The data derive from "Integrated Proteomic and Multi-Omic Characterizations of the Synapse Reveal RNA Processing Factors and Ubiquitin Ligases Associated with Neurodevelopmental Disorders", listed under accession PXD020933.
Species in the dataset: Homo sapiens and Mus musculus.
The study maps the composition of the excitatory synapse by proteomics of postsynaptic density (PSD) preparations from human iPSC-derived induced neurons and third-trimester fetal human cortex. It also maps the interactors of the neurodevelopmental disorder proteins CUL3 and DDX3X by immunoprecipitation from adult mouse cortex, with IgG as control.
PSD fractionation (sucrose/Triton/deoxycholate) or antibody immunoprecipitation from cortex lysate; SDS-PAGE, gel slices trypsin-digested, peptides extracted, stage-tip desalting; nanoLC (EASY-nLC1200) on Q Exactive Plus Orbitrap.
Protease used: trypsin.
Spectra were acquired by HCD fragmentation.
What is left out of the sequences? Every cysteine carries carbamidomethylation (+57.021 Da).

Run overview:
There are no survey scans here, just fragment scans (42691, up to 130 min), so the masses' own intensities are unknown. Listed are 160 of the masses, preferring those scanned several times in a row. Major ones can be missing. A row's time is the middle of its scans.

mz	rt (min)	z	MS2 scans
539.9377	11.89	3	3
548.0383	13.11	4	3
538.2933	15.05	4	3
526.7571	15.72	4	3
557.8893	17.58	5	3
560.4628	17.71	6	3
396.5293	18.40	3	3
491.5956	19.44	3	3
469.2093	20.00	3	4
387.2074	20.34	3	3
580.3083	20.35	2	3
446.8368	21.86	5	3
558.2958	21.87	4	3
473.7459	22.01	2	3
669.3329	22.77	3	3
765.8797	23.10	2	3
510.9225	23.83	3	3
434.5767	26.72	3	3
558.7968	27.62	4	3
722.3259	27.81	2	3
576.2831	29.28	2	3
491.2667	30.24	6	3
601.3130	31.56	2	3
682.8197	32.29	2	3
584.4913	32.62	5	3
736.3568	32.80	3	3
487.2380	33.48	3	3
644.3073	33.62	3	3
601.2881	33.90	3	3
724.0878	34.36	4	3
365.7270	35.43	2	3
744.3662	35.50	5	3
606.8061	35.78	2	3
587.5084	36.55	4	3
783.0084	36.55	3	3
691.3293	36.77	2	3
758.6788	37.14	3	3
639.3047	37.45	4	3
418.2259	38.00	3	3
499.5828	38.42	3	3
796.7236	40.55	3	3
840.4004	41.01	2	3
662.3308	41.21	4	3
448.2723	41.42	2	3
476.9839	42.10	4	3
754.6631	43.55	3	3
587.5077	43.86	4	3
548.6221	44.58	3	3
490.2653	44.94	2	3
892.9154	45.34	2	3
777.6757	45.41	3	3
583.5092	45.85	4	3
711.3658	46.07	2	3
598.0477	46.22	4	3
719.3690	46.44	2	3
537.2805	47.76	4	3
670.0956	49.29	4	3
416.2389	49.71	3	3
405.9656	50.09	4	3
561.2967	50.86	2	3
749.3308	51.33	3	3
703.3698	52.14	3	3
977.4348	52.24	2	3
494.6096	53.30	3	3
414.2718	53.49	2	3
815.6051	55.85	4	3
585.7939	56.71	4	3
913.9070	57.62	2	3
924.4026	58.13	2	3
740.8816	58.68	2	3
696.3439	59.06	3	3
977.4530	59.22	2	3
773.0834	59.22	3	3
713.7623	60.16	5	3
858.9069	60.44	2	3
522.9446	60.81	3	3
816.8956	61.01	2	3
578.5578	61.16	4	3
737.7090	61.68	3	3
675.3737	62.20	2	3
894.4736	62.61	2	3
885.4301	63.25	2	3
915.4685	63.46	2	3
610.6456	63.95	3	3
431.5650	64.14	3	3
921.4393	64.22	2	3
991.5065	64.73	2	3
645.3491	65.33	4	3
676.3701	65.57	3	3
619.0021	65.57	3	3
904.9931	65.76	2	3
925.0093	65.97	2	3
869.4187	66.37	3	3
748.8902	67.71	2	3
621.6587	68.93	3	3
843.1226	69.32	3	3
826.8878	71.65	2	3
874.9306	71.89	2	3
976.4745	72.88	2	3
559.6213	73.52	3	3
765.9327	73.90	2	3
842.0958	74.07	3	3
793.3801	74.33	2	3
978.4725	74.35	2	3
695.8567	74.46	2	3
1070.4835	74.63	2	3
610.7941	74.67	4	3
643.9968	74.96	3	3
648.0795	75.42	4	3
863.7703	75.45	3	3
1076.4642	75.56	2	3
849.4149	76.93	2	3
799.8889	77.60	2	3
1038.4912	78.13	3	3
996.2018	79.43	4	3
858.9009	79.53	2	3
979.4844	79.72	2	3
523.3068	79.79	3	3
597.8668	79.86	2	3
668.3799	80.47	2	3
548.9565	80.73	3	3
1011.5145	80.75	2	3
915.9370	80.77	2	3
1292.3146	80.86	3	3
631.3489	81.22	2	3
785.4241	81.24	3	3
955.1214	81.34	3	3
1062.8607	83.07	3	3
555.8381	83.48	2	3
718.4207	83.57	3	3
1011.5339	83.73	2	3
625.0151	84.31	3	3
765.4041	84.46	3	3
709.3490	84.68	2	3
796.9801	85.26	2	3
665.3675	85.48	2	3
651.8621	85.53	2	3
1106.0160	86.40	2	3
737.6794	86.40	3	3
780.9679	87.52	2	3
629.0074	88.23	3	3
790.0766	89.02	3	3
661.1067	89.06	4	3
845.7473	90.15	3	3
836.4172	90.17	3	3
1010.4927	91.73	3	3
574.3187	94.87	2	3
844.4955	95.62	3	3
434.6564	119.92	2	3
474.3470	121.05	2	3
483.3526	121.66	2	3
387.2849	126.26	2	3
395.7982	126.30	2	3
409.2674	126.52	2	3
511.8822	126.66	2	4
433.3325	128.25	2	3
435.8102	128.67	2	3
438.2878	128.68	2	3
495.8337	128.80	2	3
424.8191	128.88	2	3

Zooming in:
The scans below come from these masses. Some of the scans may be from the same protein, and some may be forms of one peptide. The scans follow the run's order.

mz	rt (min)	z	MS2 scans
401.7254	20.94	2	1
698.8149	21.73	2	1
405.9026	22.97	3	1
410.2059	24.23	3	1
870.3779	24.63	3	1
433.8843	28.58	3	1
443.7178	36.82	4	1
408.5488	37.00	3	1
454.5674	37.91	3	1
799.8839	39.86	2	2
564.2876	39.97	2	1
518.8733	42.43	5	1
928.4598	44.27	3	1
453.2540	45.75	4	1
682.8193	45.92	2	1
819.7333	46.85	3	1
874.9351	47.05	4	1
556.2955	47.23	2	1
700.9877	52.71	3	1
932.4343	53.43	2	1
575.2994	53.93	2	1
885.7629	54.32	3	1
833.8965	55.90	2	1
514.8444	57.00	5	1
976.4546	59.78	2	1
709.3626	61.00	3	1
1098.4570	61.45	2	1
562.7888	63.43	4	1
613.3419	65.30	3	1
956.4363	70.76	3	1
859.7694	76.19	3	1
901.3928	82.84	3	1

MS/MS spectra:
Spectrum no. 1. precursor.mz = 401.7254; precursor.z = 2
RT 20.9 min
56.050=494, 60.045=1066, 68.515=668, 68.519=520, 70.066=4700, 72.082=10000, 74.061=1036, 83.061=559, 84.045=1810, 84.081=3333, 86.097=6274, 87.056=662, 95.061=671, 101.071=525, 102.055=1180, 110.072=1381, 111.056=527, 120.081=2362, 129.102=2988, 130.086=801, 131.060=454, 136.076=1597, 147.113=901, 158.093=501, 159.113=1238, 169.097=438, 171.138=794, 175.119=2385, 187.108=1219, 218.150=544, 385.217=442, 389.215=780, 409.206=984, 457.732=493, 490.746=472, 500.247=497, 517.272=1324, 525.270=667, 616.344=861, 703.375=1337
Annotation: 175.12 (y1), 389.22 (y3), 517.27 (y4), 616.34 (y5), 703.38 (y6), 187.11 (b2), 158.09 (y1-17), 500.25 (y4-17), 169.10 (b2-18), 159.11 (a2), 60.05 (S immonium), 72.08 (V immonium), 84.05 (Q-17 immonium), 101.07 (Q immonium)
Suggested sequence: VSVQVDR - 99%
Protein: Plexin-A4 (PLXNA4, Q9HCM2)

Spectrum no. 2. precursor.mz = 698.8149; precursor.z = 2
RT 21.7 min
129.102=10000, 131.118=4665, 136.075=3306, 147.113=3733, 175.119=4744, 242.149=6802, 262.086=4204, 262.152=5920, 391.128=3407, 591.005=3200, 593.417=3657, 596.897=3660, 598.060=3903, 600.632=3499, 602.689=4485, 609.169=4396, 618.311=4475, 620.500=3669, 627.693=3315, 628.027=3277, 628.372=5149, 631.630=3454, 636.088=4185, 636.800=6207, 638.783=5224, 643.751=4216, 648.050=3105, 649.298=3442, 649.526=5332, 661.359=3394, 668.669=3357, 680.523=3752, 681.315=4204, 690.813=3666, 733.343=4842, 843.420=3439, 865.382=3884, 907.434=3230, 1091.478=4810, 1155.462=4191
Annotation: 175.12 (y1), 262.15 (y2), 618.31 (y5), 733.34 (y6), 1155.46 (y9), 242.15 (b2), 1091.48 (y9-64)
Suggested sequence: LQM(+15.99)QM(+15.99)DNLESR - 99%
Protein: Plexin-A4 (PLXNA4, Q9HCM2) (or a close relative)

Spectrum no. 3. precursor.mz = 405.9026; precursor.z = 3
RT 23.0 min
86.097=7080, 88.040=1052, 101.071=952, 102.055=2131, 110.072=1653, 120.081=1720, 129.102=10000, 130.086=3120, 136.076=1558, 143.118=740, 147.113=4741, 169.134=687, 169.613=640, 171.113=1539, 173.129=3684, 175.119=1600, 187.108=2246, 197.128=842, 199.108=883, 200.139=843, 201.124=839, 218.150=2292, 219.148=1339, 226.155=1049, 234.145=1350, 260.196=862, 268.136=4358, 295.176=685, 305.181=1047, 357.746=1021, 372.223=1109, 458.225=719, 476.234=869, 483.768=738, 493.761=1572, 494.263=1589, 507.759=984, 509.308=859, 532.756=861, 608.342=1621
Annotation: 147.11 (y1), 260.20 (y2), 357.75 (y6^2+), 509.31 (y9^2+), 372.22 (y10^3+), 199.11 (b2), 129.10 (y1-18), 130.09 (y1-17), 171.11 (a2), 86.10 (L/I immonium), 88.04 (D immonium)
Suggested sequence: TPTSDNKIVLK - 90%
Protein: Triple functional domain protein (TRIO, O75962)

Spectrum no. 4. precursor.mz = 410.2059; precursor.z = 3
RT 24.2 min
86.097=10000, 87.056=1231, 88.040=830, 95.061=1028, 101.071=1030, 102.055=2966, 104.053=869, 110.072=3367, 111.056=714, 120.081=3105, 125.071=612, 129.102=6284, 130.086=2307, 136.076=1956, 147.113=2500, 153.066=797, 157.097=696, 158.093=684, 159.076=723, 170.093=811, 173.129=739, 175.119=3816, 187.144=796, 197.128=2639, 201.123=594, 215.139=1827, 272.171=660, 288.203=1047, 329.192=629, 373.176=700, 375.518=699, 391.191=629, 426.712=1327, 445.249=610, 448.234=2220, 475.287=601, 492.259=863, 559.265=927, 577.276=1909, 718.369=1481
Annotation: 147.11 (y1), 475.29 (y4), 492.26 (y8^2+), 129.10 (y1-18), 130.09 (y1-17), 426.71 (y7-18^2+), 87.06 (a1), 86.10 (L/I immonium), 101.07 (Q immonium), 102.06 (E immonium), 104.05 (M immonium), 110.07 (H immonium)
Suggested sequence: NMIEEHSQLK - 90%
Protein: Triple functional domain protein (TRIO, O75962)

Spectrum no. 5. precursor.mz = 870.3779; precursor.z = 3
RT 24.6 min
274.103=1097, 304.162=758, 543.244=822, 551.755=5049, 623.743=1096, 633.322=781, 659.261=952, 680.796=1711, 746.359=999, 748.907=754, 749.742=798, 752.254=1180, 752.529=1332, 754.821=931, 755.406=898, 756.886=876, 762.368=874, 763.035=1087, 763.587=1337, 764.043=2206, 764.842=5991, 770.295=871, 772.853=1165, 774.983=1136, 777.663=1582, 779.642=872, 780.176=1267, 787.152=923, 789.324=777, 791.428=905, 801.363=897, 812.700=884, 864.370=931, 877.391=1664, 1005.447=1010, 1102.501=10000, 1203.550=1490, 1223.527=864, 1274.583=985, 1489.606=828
Annotation: 304.16 (y2), 633.32 (y5), 762.37 (y6), 877.39 (y7), 1005.45 (y8), 1102.50 (y9), 551.76 (y9^2+), 1203.55 (y10), 1274.58 (y11), 274.10 (b3), 543.24 (y9-17^2+), 623.74 (b13-18^2+), 659.26 (b14-18^2+), 1489.61 (b16-18), 864.37 (p-18^3+)
Suggested sequence: SADAGSQKDSDDSAATPQDETVEER - 90%
Protein: Triple functional domain protein (TRIO, O75962)

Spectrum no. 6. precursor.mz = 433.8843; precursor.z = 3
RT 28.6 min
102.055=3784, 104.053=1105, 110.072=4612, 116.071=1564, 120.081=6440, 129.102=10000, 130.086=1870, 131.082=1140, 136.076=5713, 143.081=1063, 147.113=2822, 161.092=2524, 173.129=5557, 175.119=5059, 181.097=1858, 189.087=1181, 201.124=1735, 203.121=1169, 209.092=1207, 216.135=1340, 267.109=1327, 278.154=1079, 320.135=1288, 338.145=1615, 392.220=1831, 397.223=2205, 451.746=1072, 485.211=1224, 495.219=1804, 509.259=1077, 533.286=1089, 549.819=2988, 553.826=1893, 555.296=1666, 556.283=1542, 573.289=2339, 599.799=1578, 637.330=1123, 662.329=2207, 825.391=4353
Annotation: 175.12 (y1), 533.29 (y4), 662.33 (y5), 825.39 (y6), 556.28 (y9^2+), 599.80 (y10^2+), 189.09 (b2), 161.09 (a2), 102.06 (E immonium), 104.05 (M immonium), 136.08 (Y immonium)
Suggested sequence: TSASKYENMIR - 99%
Protein: Plexin-A4 (PLXNA4, Q9HCM2)

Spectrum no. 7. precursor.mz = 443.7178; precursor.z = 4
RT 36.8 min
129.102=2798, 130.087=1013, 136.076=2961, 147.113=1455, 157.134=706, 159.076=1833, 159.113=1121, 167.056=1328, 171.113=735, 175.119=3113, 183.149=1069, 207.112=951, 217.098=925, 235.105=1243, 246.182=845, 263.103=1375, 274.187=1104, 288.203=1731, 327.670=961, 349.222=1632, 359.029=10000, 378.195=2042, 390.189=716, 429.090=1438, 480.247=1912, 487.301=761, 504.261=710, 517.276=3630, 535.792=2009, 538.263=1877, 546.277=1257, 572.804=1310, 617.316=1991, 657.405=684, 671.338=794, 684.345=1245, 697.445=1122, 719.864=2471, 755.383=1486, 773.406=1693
Annotation: 175.12 (y1), 274.19 (y2), 517.28 (y4), 327.67 (y5^2+), 755.38 (y6), 378.20 (y6^2+), 671.34 (y11^2+), 719.86 (y12^2+), 480.25 (y12^3+), 263.10 (b2), 235.11 (a2), 684.35 (internal-PFRPAD)
Suggested sequence: FDAPFRPADTHNEVR - 99%
Protein: Metabotropic glutamate receptor 2 (GRM2, Q14416)

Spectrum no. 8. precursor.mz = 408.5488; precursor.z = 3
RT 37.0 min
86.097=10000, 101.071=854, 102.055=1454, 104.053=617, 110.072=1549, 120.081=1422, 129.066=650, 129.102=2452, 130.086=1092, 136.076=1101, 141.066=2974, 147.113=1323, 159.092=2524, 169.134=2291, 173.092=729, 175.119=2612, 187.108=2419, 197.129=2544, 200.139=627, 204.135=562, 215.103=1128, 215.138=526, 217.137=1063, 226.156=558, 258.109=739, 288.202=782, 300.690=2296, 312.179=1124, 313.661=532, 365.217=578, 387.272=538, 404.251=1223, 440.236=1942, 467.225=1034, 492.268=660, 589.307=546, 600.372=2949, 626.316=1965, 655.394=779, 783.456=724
Annotation: 175.12 (y1), 312.18 (y2), 440.24 (y3), 626.32 (y4), 313.66 (y4^2+), 467.23 (b4-18), 101.07 (a1), 86.10 (L/I immonium), 102.06 (E immonium), 110.07 (H immonium), 159.09 (W immonium)
Suggested sequence: QLENIWQHR - 99%
Protein: Triple functional domain protein (TRIO, O75962)

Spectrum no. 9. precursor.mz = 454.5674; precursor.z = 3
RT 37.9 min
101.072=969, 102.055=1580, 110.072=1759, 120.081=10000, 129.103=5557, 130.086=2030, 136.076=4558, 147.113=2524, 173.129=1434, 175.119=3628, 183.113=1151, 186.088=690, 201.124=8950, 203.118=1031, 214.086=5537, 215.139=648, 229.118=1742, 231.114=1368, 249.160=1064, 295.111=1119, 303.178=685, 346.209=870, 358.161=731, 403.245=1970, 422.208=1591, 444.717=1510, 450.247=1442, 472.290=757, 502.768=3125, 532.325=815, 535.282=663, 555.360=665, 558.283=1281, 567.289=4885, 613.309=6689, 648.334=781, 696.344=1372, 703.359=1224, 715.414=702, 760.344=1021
Annotation: 175.12 (y1), 502.77 (y8^2+), 567.29 (y9^2+), 229.12 (b2), 358.16 (b3), 444.72 (y7-17^2+), 558.28 (y9-18^2+), 201.12 (a2), 101.07 (Q immonium), 102.06 (E immonium), 136.08 (Y immonium)
Suggested sequence: DLEVPGYRQER - 90%
Protein: Plexin-A4 (PLXNA4, Q9HCM2)

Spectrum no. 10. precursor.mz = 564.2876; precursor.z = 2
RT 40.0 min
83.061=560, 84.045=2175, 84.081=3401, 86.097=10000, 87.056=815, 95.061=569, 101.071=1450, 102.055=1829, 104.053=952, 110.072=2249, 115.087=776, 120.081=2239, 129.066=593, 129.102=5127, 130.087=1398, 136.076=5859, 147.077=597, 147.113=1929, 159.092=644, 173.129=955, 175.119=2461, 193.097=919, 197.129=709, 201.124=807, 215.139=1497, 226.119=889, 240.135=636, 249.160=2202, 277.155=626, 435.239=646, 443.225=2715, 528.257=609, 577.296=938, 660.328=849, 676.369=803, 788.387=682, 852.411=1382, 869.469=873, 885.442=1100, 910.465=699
Annotation: 175.12 (y1), 660.33 (y6), 788.39 (y7), 885.44 (y8), 443.23 (y8^2+), 102.06 (a1), 215.14 (a2), 84.05 (E-18 immonium), 86.10 (L/I immonium), 101.07 (Q immonium)
Suggested sequence: ELPQDLEGAR - 90%
Protein: Triple functional domain protein (TRIO, O75962)

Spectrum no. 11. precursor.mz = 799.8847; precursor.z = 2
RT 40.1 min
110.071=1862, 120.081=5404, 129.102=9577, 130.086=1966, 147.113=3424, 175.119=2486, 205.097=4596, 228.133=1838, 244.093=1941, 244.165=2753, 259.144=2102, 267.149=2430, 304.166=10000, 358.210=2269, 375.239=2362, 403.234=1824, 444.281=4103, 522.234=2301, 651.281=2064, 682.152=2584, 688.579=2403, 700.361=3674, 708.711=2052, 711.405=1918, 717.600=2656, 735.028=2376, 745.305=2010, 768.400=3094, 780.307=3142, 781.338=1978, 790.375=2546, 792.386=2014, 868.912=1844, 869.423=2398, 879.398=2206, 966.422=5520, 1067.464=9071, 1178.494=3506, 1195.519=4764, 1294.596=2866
Annotation: nothing assigned
Suggested sequence: no confident match

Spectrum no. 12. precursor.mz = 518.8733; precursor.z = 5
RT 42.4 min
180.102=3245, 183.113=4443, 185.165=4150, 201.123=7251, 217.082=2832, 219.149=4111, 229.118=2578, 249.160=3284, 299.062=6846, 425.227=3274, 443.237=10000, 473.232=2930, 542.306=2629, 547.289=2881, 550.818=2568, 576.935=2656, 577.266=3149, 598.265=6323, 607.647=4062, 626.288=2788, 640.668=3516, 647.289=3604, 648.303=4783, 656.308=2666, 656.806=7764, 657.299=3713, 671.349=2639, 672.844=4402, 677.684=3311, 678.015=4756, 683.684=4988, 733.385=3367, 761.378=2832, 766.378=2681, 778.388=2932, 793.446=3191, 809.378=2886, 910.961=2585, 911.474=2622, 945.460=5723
Annotation: 733.39 (y5), 945.46 (y7), 473.23 (y7^2+), 910.96 (y14^2+), 607.65 (y14^3+), 640.67 (y15^3+), 683.68 (y16^3+), 443.24 (b4), 542.31 (b5), 671.35 (b6), 425.23 (b4-18)
Suggested sequence: RGQTVEVLERPHDKPDWCLVR - 90%
Protein: Triple functional domain protein (TRIO, O75962)

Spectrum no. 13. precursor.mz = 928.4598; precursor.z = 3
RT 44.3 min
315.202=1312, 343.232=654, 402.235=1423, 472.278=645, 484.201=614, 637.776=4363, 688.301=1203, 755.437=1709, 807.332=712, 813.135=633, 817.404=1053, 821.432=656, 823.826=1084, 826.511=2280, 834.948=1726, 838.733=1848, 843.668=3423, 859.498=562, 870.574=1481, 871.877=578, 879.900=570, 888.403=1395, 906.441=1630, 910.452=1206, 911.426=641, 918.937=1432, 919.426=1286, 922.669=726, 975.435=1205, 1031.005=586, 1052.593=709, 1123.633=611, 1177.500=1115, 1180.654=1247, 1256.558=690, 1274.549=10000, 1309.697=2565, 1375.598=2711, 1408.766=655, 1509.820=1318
Annotation: 315.20 (y3), 402.24 (y4), 888.40 (y9), 975.44 (y10), 1177.50 (y12), 1274.55 (y13), 637.78 (y13^2+), 1375.60 (y14), 688.30 (y14^2+), 343.23 (b3), 1052.59 (b10), 1123.63 (b11), 1180.65 (b12), 1309.70 (b13), 1408.77 (b14), 1509.82 (b15), 484.20 (internal-PEAGE)
Suggested sequence: KTLPLTTAPEAGEVTPSDSGGQEDSPAK - 90%
Protein: Transforming acidic coiled-coil-containing protein 2 (TACC2, O95359)

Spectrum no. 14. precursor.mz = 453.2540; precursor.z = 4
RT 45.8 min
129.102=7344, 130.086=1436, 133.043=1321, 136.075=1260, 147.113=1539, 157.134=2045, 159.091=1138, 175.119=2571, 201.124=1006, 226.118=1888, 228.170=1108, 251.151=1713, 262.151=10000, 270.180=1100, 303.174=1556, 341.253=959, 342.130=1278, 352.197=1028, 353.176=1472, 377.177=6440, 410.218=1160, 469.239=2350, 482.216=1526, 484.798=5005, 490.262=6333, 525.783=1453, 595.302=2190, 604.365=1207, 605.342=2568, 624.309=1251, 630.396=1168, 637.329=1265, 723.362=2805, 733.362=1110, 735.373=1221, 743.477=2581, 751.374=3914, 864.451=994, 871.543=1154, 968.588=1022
Annotation: 147.11 (y1), 630.40 (y5), 743.48 (y6), 871.54 (y7), 968.59 (y8), 484.80 (y8^2+), 735.37 (y12^2+), 228.17 (b2), 341.25 (b3), 129.10 (y1-18), 130.09 (y1-17), 133.04 (C(cam) immonium)
Suggested sequence: VKLPEDCPQLLRVDK - 99%
Protein: Plexin-A4 (PLXNA4, Q9HCM2)
Apparently also in the isolation window: LHTLGDNLLDSR/3 at m/z 451.91, with 175.12 (y1), 251.15 (b2), 262.15 (y2), 352.20 (b3), 377.18 (y3), 490.26 (y4), 637.33 (b6), 751.37 (b7)

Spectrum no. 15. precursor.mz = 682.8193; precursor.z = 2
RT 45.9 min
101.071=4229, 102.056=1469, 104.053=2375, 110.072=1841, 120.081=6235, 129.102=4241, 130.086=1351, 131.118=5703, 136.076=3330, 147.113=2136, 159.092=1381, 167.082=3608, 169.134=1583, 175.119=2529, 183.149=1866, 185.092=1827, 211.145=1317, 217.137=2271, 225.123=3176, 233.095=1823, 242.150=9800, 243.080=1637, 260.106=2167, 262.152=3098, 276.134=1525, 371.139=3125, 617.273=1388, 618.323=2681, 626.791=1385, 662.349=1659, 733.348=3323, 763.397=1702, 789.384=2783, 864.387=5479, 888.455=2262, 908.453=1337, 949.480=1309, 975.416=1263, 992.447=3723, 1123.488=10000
Relative to scan 2, this peptide measures about 31.99 Da lighter. The peaks in common include that scan's b2, y1, y2, y5 and y6. Moved by the same mass: scan 2's y9 to 1123.49.
Annotation: 175.12 (y1), 262.15 (y2), 618.32 (y5), 733.35 (y6), 864.39 (y7), 992.45 (y8), 1123.49 (y9), 242.15 (b2), 975.42 (y8-17), 617.27 (y10-18^2+), 225.12 (b2-17), 260.11 (internal-QM), 101.07 (Q immonium), 102.06 (E immonium), 104.05 (M immonium)
Suggested sequence: LQMQMDNLESR - 99%
Protein: Plexin-A4 (PLXNA4, Q9HCM2) (or a close relative)

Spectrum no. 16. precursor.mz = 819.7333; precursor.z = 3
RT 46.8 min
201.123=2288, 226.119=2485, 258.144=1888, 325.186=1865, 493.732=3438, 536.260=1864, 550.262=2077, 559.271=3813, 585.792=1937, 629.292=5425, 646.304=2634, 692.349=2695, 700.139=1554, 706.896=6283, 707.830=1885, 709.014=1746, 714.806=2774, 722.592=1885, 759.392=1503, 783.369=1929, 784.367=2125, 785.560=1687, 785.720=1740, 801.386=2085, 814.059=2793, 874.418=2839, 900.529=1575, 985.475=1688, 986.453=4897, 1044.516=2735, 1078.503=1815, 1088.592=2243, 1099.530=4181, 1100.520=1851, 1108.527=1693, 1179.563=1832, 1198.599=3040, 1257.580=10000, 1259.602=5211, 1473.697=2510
Annotation: 1257.58 (y11), 629.29 (y11^2+), 986.45 (b10), 493.73 (b10^2+), 1099.53 (b11), 1198.60 (b12), 783.37 (b8-17), 258.14 (internal-GSL), 784.37 (b8-17 13C)
Suggested sequence: TTDRSPAAEGLVPCGSLCIAHSR as its M+2 isotope - 60%
Protein: Triple functional domain protein (TRIO, O75962), if the peptide is right

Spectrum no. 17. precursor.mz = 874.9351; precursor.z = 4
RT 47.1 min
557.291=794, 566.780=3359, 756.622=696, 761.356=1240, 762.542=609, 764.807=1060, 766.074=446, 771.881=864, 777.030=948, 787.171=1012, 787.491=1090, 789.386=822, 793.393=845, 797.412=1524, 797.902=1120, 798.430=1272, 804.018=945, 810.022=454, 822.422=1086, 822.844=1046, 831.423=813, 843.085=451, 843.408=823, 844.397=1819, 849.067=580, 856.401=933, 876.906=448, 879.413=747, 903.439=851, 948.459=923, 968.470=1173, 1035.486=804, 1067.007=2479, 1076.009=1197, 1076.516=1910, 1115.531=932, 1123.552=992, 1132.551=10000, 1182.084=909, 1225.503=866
Annotation: 948.46 (y9), 1035.49 (y10), 1132.55 (y11), 566.78 (y11^2+), 557.29 (b5), 797.41 (b14^2+), 903.44 (b16^2+), 1076.01 (b19^2+), 1182.08 (b21^2+), 1115.53 (y11-17), 771.88 (y15-18^2+), 1067.01 (b19-18^2+), 1123.55 (b20-18^2+), 1076.52 (b19^2+ 13C)
Suggested sequence: KPTETPPVKETQQEPDEESLVPSGENLASETK as its M+2 isotope - 60%
Protein: Transforming acidic coiled-coil-containing protein 2 (TACC2, O95359), if the peptide is right

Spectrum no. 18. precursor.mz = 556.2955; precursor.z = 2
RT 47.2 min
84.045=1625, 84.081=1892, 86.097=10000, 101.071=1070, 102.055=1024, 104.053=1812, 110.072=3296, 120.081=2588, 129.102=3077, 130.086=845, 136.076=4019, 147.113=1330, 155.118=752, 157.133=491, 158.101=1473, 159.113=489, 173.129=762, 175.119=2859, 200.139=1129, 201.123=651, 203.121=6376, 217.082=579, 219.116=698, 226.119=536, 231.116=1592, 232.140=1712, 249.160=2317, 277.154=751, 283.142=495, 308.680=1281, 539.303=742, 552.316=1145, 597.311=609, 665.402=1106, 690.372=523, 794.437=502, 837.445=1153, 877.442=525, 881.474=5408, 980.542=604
Annotation: 175.12 (y1), 552.32 (y4), 665.40 (y5), 794.44 (y6), 881.47 (y7), 980.54 (y8), 231.12 (b2), 203.12 (a2), 217.08 (internal-SE), 249.16 (internal-IY-28), 277.15 (internal-IY), 84.05 (E-18 immonium), 86.10 (L/I immonium), 102.06 (E immonium), 104.05 (M immonium), 136.08 (Y immonium)
Suggested sequence: MVSEIYLTR - 99%
Protein: Plexin-A4 (PLXNA4, Q9HCM2) (or a close relative)

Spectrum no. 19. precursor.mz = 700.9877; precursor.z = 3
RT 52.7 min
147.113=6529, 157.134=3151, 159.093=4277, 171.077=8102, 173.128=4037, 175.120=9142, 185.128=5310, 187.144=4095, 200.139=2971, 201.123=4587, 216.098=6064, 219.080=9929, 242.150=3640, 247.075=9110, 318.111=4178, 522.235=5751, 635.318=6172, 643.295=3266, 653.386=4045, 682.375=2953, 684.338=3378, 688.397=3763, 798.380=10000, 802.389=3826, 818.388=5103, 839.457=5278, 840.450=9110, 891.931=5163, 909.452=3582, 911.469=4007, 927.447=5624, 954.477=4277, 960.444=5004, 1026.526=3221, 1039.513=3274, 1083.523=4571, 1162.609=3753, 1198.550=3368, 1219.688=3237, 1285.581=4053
Annotation: 175.12 (y1), 522.24 (y4), 635.32 (y5), 798.38 (y6), 911.47 (y7), 1039.51 (y8), 818.39 (y13^2+), 891.93 (y14^2+), 927.45 (y15^2+), 247.08 (b2), 318.11 (b3), 219.08 (a2)
Suggested sequence: DMAFSKDHEQLYIMSER as its M+1 isotope - 99%
Protein: Plexin-A4 (PLXNA4, Q9HCM2)

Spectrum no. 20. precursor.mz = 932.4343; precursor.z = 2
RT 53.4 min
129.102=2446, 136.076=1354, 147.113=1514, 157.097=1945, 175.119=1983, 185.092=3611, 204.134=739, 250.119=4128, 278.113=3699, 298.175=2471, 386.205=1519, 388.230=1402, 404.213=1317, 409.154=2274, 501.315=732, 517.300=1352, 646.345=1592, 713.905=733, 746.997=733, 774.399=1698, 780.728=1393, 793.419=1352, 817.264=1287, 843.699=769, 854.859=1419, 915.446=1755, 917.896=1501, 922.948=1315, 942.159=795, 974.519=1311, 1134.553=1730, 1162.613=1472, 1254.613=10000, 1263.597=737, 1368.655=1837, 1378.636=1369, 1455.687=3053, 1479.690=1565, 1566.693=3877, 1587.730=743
Annotation: 147.11 (y1), 404.21 (y3), 517.30 (y4), 646.35 (y5), 774.40 (y6), 974.52 (y8), 1134.55 (y9), 1263.60 (y10), 1378.64 (y11), 1479.69 (y12), 1566.69 (y13), 185.09 (b2), 298.18 (b3), 129.10 (y1-18), 386.21 (y3-18), 157.10 (a2)
Suggested sequence: SPISTDECSIQELEQK - 99%
Protein: Leucine zipper putative tumor suppressor 1 (LZTS1, Q9Y250)
Apparently also in the isolation window: NYMSNPSYNYEIVNR/2 at m/z 932.42, with 175.12 (y1), 278.11 (b2), 388.23 (y3), 409.15 (b3), 501.32 (y4), 793.42 (y6), 1254.61 (y10), 1368.66 (y11), 1455.69 (y12)

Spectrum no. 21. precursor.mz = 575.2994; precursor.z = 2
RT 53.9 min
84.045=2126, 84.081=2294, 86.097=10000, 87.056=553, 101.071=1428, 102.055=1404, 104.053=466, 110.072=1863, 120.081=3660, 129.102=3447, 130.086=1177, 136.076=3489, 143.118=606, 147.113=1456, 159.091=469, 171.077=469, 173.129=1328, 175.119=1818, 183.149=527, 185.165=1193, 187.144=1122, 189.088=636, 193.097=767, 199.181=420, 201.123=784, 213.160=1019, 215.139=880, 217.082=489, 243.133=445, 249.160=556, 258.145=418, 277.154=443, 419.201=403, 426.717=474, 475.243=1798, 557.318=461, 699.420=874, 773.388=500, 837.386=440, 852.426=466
Annotation: 147.11 (y1), 852.43 (y7), 426.72 (y7^2+), 475.24 (y8^2+), 201.12 (b2), 129.10 (y1-18), 130.09 (y1-17), 173.13 (a2), 84.05 (Q-17 immonium), 84.08 (K-17 immonium), 101.07 (Q immonium), 120.08 (F immonium)
Suggested sequence: TVPPDFFQAK - 90%
Protein: Metabotropic glutamate receptor 2 (GRM2, Q14416)

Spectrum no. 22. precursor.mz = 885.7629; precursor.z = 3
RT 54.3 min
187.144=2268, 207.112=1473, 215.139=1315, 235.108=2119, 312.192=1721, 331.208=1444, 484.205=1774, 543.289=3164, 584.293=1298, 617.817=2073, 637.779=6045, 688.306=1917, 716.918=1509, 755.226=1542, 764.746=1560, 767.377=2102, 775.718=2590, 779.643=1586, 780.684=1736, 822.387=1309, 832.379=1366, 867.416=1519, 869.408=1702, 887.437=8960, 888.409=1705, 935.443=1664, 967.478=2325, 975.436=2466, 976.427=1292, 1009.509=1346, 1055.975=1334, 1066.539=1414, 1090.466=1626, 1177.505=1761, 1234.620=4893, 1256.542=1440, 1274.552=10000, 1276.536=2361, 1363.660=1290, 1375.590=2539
Compared with scan 13, this peptide measures about 128.09 Da lighter. The peaks in common include that scan's y9, y10, y12, y13, y13^2+, y14 and y14^2+. Moved by the same mass: scan 13's b3 to 215.14 (b2 here).
Annotation: 888.41 (y9), 975.44 (y10), 1090.47 (y11), 1177.51 (y12), 1274.55 (y13), 637.78 (y13^2+), 1375.59 (y14), 688.31 (y14^2+), 215.14 (b2), 312.19 (b3), 1256.54 (y13-18), 187.14 (a2), 484.21 (internal-PEAGE)
Suggested sequence: TLPLTTAPEAGEVTPSDSGGQEDSPAK - 90%
Protein: Transforming acidic coiled-coil-containing protein 2 (TACC2, O95359)

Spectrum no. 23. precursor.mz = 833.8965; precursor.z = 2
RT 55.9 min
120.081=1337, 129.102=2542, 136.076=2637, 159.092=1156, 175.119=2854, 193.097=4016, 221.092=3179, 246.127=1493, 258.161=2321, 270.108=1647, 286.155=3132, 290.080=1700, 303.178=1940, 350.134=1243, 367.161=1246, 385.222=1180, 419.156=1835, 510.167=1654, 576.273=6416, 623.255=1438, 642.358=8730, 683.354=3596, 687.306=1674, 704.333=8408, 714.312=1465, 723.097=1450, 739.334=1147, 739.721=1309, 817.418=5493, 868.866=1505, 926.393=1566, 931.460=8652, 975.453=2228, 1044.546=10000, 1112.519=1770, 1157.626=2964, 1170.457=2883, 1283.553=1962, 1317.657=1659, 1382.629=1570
Annotation: 175.12 (y1), 303.18 (y2), 576.27 (y5), 704.33 (y6), 817.42 (y7), 931.46 (y8), 1044.55 (y9), 1157.63 (y10), 1317.66 (y11), 221.09 (b2), 350.13 (b3), 510.17 (b4), 623.26 (b5), 286.16 (y2-17), 687.31 (y6-17), 193.10 (a2), 290.08 (internal-EC), 136.08 (Y immonium)
Suggested sequence: GYECILNIQGSEQR - 99%
Protein: Plexin-A4 (PLXNA4, Q9HCM2)

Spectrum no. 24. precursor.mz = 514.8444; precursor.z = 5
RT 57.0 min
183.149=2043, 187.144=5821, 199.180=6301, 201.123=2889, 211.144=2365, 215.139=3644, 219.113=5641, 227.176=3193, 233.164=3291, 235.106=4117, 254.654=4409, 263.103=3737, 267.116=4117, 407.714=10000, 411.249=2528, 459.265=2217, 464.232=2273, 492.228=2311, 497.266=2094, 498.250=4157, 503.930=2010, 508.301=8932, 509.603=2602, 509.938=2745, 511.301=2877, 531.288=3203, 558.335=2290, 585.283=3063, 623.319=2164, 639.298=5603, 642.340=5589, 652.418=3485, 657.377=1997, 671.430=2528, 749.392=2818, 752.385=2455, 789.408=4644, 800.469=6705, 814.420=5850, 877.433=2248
Annotation: 411.25 (y3), 508.30 (y4), 254.65 (y4^2+), 623.32 (y5), 503.93 (y13^3+), 877.43 (y15^2+), 585.28 (y15^3+), 267.12 (a2)
Suggested sequence: YMFDFLDEQADKHGIHDPHVR - 90%
Protein: Plexin-A4 (PLXNA4, Q9HCM2)

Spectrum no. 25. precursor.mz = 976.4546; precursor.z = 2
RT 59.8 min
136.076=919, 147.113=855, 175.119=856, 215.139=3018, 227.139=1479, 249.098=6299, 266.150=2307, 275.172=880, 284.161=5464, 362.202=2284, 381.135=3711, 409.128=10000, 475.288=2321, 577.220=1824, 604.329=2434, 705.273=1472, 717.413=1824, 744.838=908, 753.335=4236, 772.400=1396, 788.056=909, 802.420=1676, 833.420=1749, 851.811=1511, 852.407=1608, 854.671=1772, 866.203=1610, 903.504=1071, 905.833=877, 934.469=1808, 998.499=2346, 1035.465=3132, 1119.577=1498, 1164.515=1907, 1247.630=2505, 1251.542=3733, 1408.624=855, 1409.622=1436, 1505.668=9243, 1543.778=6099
Annotation: 147.11 (y1), 275.17 (y3), 362.20 (y4), 475.29 (y5), 604.33 (y6), 717.41 (y7), 903.50 (y8), 1247.63 (y11), 1543.78 (y14), 772.40 (y14^2+), 852.41 (y15^2+), 249.10 (b2), 409.13 (b3), 577.22 (b5), 705.27 (b6), 381.14 (a3)
Suggested sequence: (-17.03)-QHCPAQESQWLELSGAK - 99%
Protein: Plexin-A4 (PLXNA4, Q9HCM2)

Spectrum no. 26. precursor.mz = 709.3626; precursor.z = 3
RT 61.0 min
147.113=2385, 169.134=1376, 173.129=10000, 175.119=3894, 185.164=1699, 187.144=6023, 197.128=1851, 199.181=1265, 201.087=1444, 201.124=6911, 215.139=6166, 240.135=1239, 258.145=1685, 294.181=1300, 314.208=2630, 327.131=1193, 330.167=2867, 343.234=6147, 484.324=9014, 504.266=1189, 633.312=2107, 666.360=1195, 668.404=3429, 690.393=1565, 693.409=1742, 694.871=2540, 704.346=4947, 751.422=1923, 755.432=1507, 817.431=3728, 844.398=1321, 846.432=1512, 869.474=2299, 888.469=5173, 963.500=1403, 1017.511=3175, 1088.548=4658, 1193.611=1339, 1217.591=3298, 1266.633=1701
Annotation: 147.11 (y1), 343.23 (y3), 668.40 (y6), 755.43 (y7), 869.47 (y8), 1266.63 (y12), 215.14 (b2), 314.21 (b3), 197.13 (b2-18), 187.14 (a2), 327.13 (internal-PDN)
Suggested sequence: TLVLSCVSPDNANSPEVPVK - 90%
Protein: Plexin-A4 (PLXNA4, Q9HCM2)

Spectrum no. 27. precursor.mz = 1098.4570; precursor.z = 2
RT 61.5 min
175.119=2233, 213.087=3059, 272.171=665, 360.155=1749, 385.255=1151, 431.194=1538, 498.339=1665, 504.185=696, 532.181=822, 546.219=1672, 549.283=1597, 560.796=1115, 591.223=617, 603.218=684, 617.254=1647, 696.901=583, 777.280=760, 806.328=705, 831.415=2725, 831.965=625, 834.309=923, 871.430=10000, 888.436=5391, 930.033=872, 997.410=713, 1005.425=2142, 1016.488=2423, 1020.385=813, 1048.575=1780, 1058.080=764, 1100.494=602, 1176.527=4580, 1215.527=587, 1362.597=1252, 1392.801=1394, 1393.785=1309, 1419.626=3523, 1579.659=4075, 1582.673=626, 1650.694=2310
Annotation: 175.12 (y1), 549.28 (y4), 831.42 (y7), 888.44 (y8), 1016.49 (y9), 1176.53 (y10), 1362.60 (y11), 1419.63 (y12), 1579.66 (y13), 1650.69 (y14), 1005.43 (y17^2+), 546.22 (b5), 617.25 (b6), 777.28 (b7), 834.31 (b8), 1020.39 (b9), 213.09 (internal-DP), 360.16 (internal-PDF), 431.19 (internal-PDFA), 591.22 (internal-PDFAC)
Suggested sequence: ADPDFACGWCQGPGQCTLR - 99%
Protein: Plexin-A4 (PLXNA4, Q9HCM2)

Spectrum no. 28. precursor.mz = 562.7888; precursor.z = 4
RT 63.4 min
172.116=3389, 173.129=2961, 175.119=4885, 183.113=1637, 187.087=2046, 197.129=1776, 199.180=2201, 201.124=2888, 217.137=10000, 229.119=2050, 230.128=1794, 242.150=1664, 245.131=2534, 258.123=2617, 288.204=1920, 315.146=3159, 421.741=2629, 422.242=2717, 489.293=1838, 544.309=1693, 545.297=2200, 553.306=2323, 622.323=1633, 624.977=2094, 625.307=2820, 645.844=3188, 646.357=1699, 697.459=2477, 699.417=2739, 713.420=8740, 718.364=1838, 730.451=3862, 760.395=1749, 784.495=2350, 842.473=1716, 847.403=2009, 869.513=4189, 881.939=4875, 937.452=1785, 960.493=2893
Annotation: 175.12 (y1), 489.29 (y3), 718.36 (y5), 847.40 (y6), 960.49 (y7), 645.84 (y10^2+), 881.94 (y14^2+), 245.13 (b2), 937.45 (y15-17^2+), 217.14 (a2)
Suggested sequence: MILQDEDITTKIENDWKR - 90%
Protein: Plexin-A4 (PLXNA4, Q9HCM2)

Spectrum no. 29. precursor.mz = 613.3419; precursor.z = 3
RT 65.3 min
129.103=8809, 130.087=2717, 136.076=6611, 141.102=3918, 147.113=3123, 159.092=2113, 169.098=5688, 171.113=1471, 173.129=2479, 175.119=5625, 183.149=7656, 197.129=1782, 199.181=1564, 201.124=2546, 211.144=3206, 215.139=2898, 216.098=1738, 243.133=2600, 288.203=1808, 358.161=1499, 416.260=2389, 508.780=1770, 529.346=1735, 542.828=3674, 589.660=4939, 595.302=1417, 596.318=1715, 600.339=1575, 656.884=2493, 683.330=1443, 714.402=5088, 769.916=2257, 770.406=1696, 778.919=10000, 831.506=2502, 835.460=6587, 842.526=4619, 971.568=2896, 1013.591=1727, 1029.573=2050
Annotation: 175.12 (y1), 416.26 (y3), 529.35 (y4), 842.53 (y7), 971.57 (y8), 542.83 (y9^2+), 600.34 (y10^2+), 656.88 (y11^2+), 714.40 (y12^2+), 778.92 (y13^2+), 835.46 (y14^2+), 589.66 (y15^3+), 169.10 (b2), 769.92 (y13-18^2+), 770.41 (y13-17^2+), 141.10 (a2), 183.15 (internal-PI-28), 211.14 (internal-PI), 215.14 (internal-IE-28), 243.13 (internal-IE), 358.16 (internal-IED), 683.33 (internal-PIEDLD)
Suggested sequence: APIEDLDLEGQKLLQR - 99%
Protein: Triple functional domain protein (TRIO, O75962)

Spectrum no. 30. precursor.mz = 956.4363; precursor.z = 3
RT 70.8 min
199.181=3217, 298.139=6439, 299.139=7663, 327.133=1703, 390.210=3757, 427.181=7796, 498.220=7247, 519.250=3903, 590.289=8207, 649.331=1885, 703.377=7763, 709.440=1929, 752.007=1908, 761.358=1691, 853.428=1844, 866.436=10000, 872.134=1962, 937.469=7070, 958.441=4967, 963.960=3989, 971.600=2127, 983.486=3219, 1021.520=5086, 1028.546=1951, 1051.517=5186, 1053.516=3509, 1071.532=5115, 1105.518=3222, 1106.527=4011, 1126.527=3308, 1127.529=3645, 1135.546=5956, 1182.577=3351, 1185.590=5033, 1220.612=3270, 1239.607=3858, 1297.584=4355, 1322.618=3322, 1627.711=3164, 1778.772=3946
Annotation: 390.21 (y3), 519.25 (y4), 590.29 (y5), 703.38 (y6), 866.44 (y7), 937.47 (y8), 1051.52 (y9), 1297.58 (y11), 1627.71 (y14), 327.13 (b2), 958.44 (b8), 1126.53 (b10), 1239.61 (b11), 299.14 (a2), 1127.53 (b10 13C)
Suggested sequence: YYSDIGKMPAISDQDMNAYLAEQSR as its M+1 isotope - 90%; alternatively YYSDIGKMPAISDQ(+0.98)DMNAYLAEQSR - 5%
Protein: Plexin-A4 (PLXNA4, Q9HCM2)

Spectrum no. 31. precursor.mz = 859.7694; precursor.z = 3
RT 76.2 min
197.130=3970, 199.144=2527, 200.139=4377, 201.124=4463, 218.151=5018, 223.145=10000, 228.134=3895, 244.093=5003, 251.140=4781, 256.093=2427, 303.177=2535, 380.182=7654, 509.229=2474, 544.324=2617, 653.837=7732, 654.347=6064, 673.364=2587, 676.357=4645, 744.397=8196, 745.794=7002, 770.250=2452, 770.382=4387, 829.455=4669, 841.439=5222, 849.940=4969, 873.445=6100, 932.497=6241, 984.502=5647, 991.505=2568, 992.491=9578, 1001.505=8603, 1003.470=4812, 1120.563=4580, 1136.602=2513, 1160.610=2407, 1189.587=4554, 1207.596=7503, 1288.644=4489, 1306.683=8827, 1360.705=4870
Annotation: 303.18 (y2), 544.32 (y4), 673.36 (y5), 744.40 (y6), 873.45 (y7), 1001.51 (y8), 1003.47 (b10), 1288.64 (b13)
Suggested sequence: NGESM(+15.99)LNAGLITASSLQEAEQLQR as its M+1 isotope - 85%
Protein: Triple functional domain protein (TRIO, O75962)

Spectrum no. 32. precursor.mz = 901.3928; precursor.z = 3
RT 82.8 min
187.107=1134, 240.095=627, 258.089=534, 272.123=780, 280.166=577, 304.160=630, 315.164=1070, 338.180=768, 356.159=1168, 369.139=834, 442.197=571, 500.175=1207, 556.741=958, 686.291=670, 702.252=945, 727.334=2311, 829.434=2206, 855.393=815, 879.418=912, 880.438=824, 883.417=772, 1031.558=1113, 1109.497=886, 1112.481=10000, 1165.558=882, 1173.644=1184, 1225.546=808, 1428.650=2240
Annotation: 338.18 (y2), 727.33 (y5), 855.39 (y6), 1112.48 (y8), 556.74 (y8^2+), 187.11 (b2), 315.16 (b3), 258.09 (internal-PC)
Suggested sequence: SVQPGEVCCWLCIPCQPYEYR as its M+1 isotope - 90%
Protein: Metabotropic glutamate receptor 2 (GRM2, Q14416)

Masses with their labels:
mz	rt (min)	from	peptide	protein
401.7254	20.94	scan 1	VSVQVDR	PLXNA4
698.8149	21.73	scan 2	LQM(+15.99)QM(+15.99)DNLESR	PLXNA4 (or a close relative)
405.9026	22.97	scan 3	TPTSDNKIVLK	TRIO
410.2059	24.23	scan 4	NMIEEHSQLK	TRIO
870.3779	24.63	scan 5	SADAGSQKDSDDSAATPQDETVEER	TRIO
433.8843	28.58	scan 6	TSASKYENMIR	PLXNA4
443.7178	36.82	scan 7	FDAPFRPADTHNEVR	GRM2
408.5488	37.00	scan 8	QLENIWQHR	TRIO
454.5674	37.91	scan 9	DLEVPGYRQER	PLXNA4
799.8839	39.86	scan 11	unknown	-
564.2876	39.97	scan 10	ELPQDLEGAR	TRIO
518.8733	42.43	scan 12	RGQTVEVLERPHDKPDWCLVR	TRIO
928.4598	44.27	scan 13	KTLPLTTAPEAGEVTPSDSGGQEDSPAK	TACC2
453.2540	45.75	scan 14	VKLPEDCPQLLRVDK	PLXNA4
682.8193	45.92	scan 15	LQMQMDNLESR	PLXNA4 (or a close relative)
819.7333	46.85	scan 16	TTDRSPAAEGLVPCGSLCIAHSR as its M+2 isotope (uncertain)	TRIO, if the peptide is right
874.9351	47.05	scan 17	KPTETPPVKETQQEPDEESLVPSGENLASETK as its M+2 isotope (uncertain)	TACC2, if the peptide is right
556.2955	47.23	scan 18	MVSEIYLTR	PLXNA4 (or a close relative)
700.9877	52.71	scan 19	DMAFSKDHEQLYIMSER as its M+1 isotope	PLXNA4
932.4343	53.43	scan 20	SPISTDECSIQELEQK	LZTS1
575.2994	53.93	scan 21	TVPPDFFQAK	GRM2
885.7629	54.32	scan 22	TLPLTTAPEAGEVTPSDSGGQEDSPAK	TACC2
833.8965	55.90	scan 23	GYECILNIQGSEQR	PLXNA4
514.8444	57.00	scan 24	YMFDFLDEQADKHGIHDPHVR	PLXNA4
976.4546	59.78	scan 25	(-17.03)-QHCPAQESQWLELSGAK	PLXNA4
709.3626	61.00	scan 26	TLVLSCVSPDNANSPEVPVK	PLXNA4
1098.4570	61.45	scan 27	ADPDFACGWCQGPGQCTLR	PLXNA4
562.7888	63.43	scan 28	MILQDEDITTKIENDWKR	PLXNA4
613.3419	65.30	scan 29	APIEDLDLEGQKLLQR	TRIO
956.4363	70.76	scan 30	YYSDIGKMPAISDQDMNAYLAEQSR as its M+1 isotope	PLXNA4
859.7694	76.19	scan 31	NGESM(+15.99)LNAGLITASSLQEAEQLQR as its M+1 isotope	TRIO
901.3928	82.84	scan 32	SVQPGEVCCWLCIPCQPYEYR as its M+1 isotope	GRM2

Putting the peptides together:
- Scans 1, 2, 6, 9, 14, 15, 18, 19, 23, 24, 25, 26, 27, 28 and 30: 14 peptides of Plexin-A4 (PLXNA4, Q9HCM2). These scans cover residues 484-500, 695-709, 736-749, 817-852, 1019-1025, 1274-1284, 1337-1347, 1499-1518, 1563-1580, 1616-1626, 1672-1680, 1715-1735 and 1814-1838 of its 1894 residues. 2 of the peptides could also come from a close relative.
- Scans 3, 4, 5, 8, 10, 12, 29 and 31: 8 peptides of Triple functional domain protein (TRIO, O75962). These scans cover residues 245-264, 270-285, 550-558, 925-948, 1562-1572, 1679-1699 and 1809-1833 of its 3097 residues. Scan 16 may belong here too.
- Scans 7, 21 and 32: 3 peptides of Metabotropic glutamate receptor 2 (GRM2, Q14416). These scans cover residues 184-193, 428-442 and 511-531 of its 872 residues.
- Scans 13 and 22: 2 peptides of Transforming acidic coiled-coil-containing protein 2 (TACC2, O95359). These scans cover residues 2232-2259 of its 2948 residues. Scan 17 may belong here too.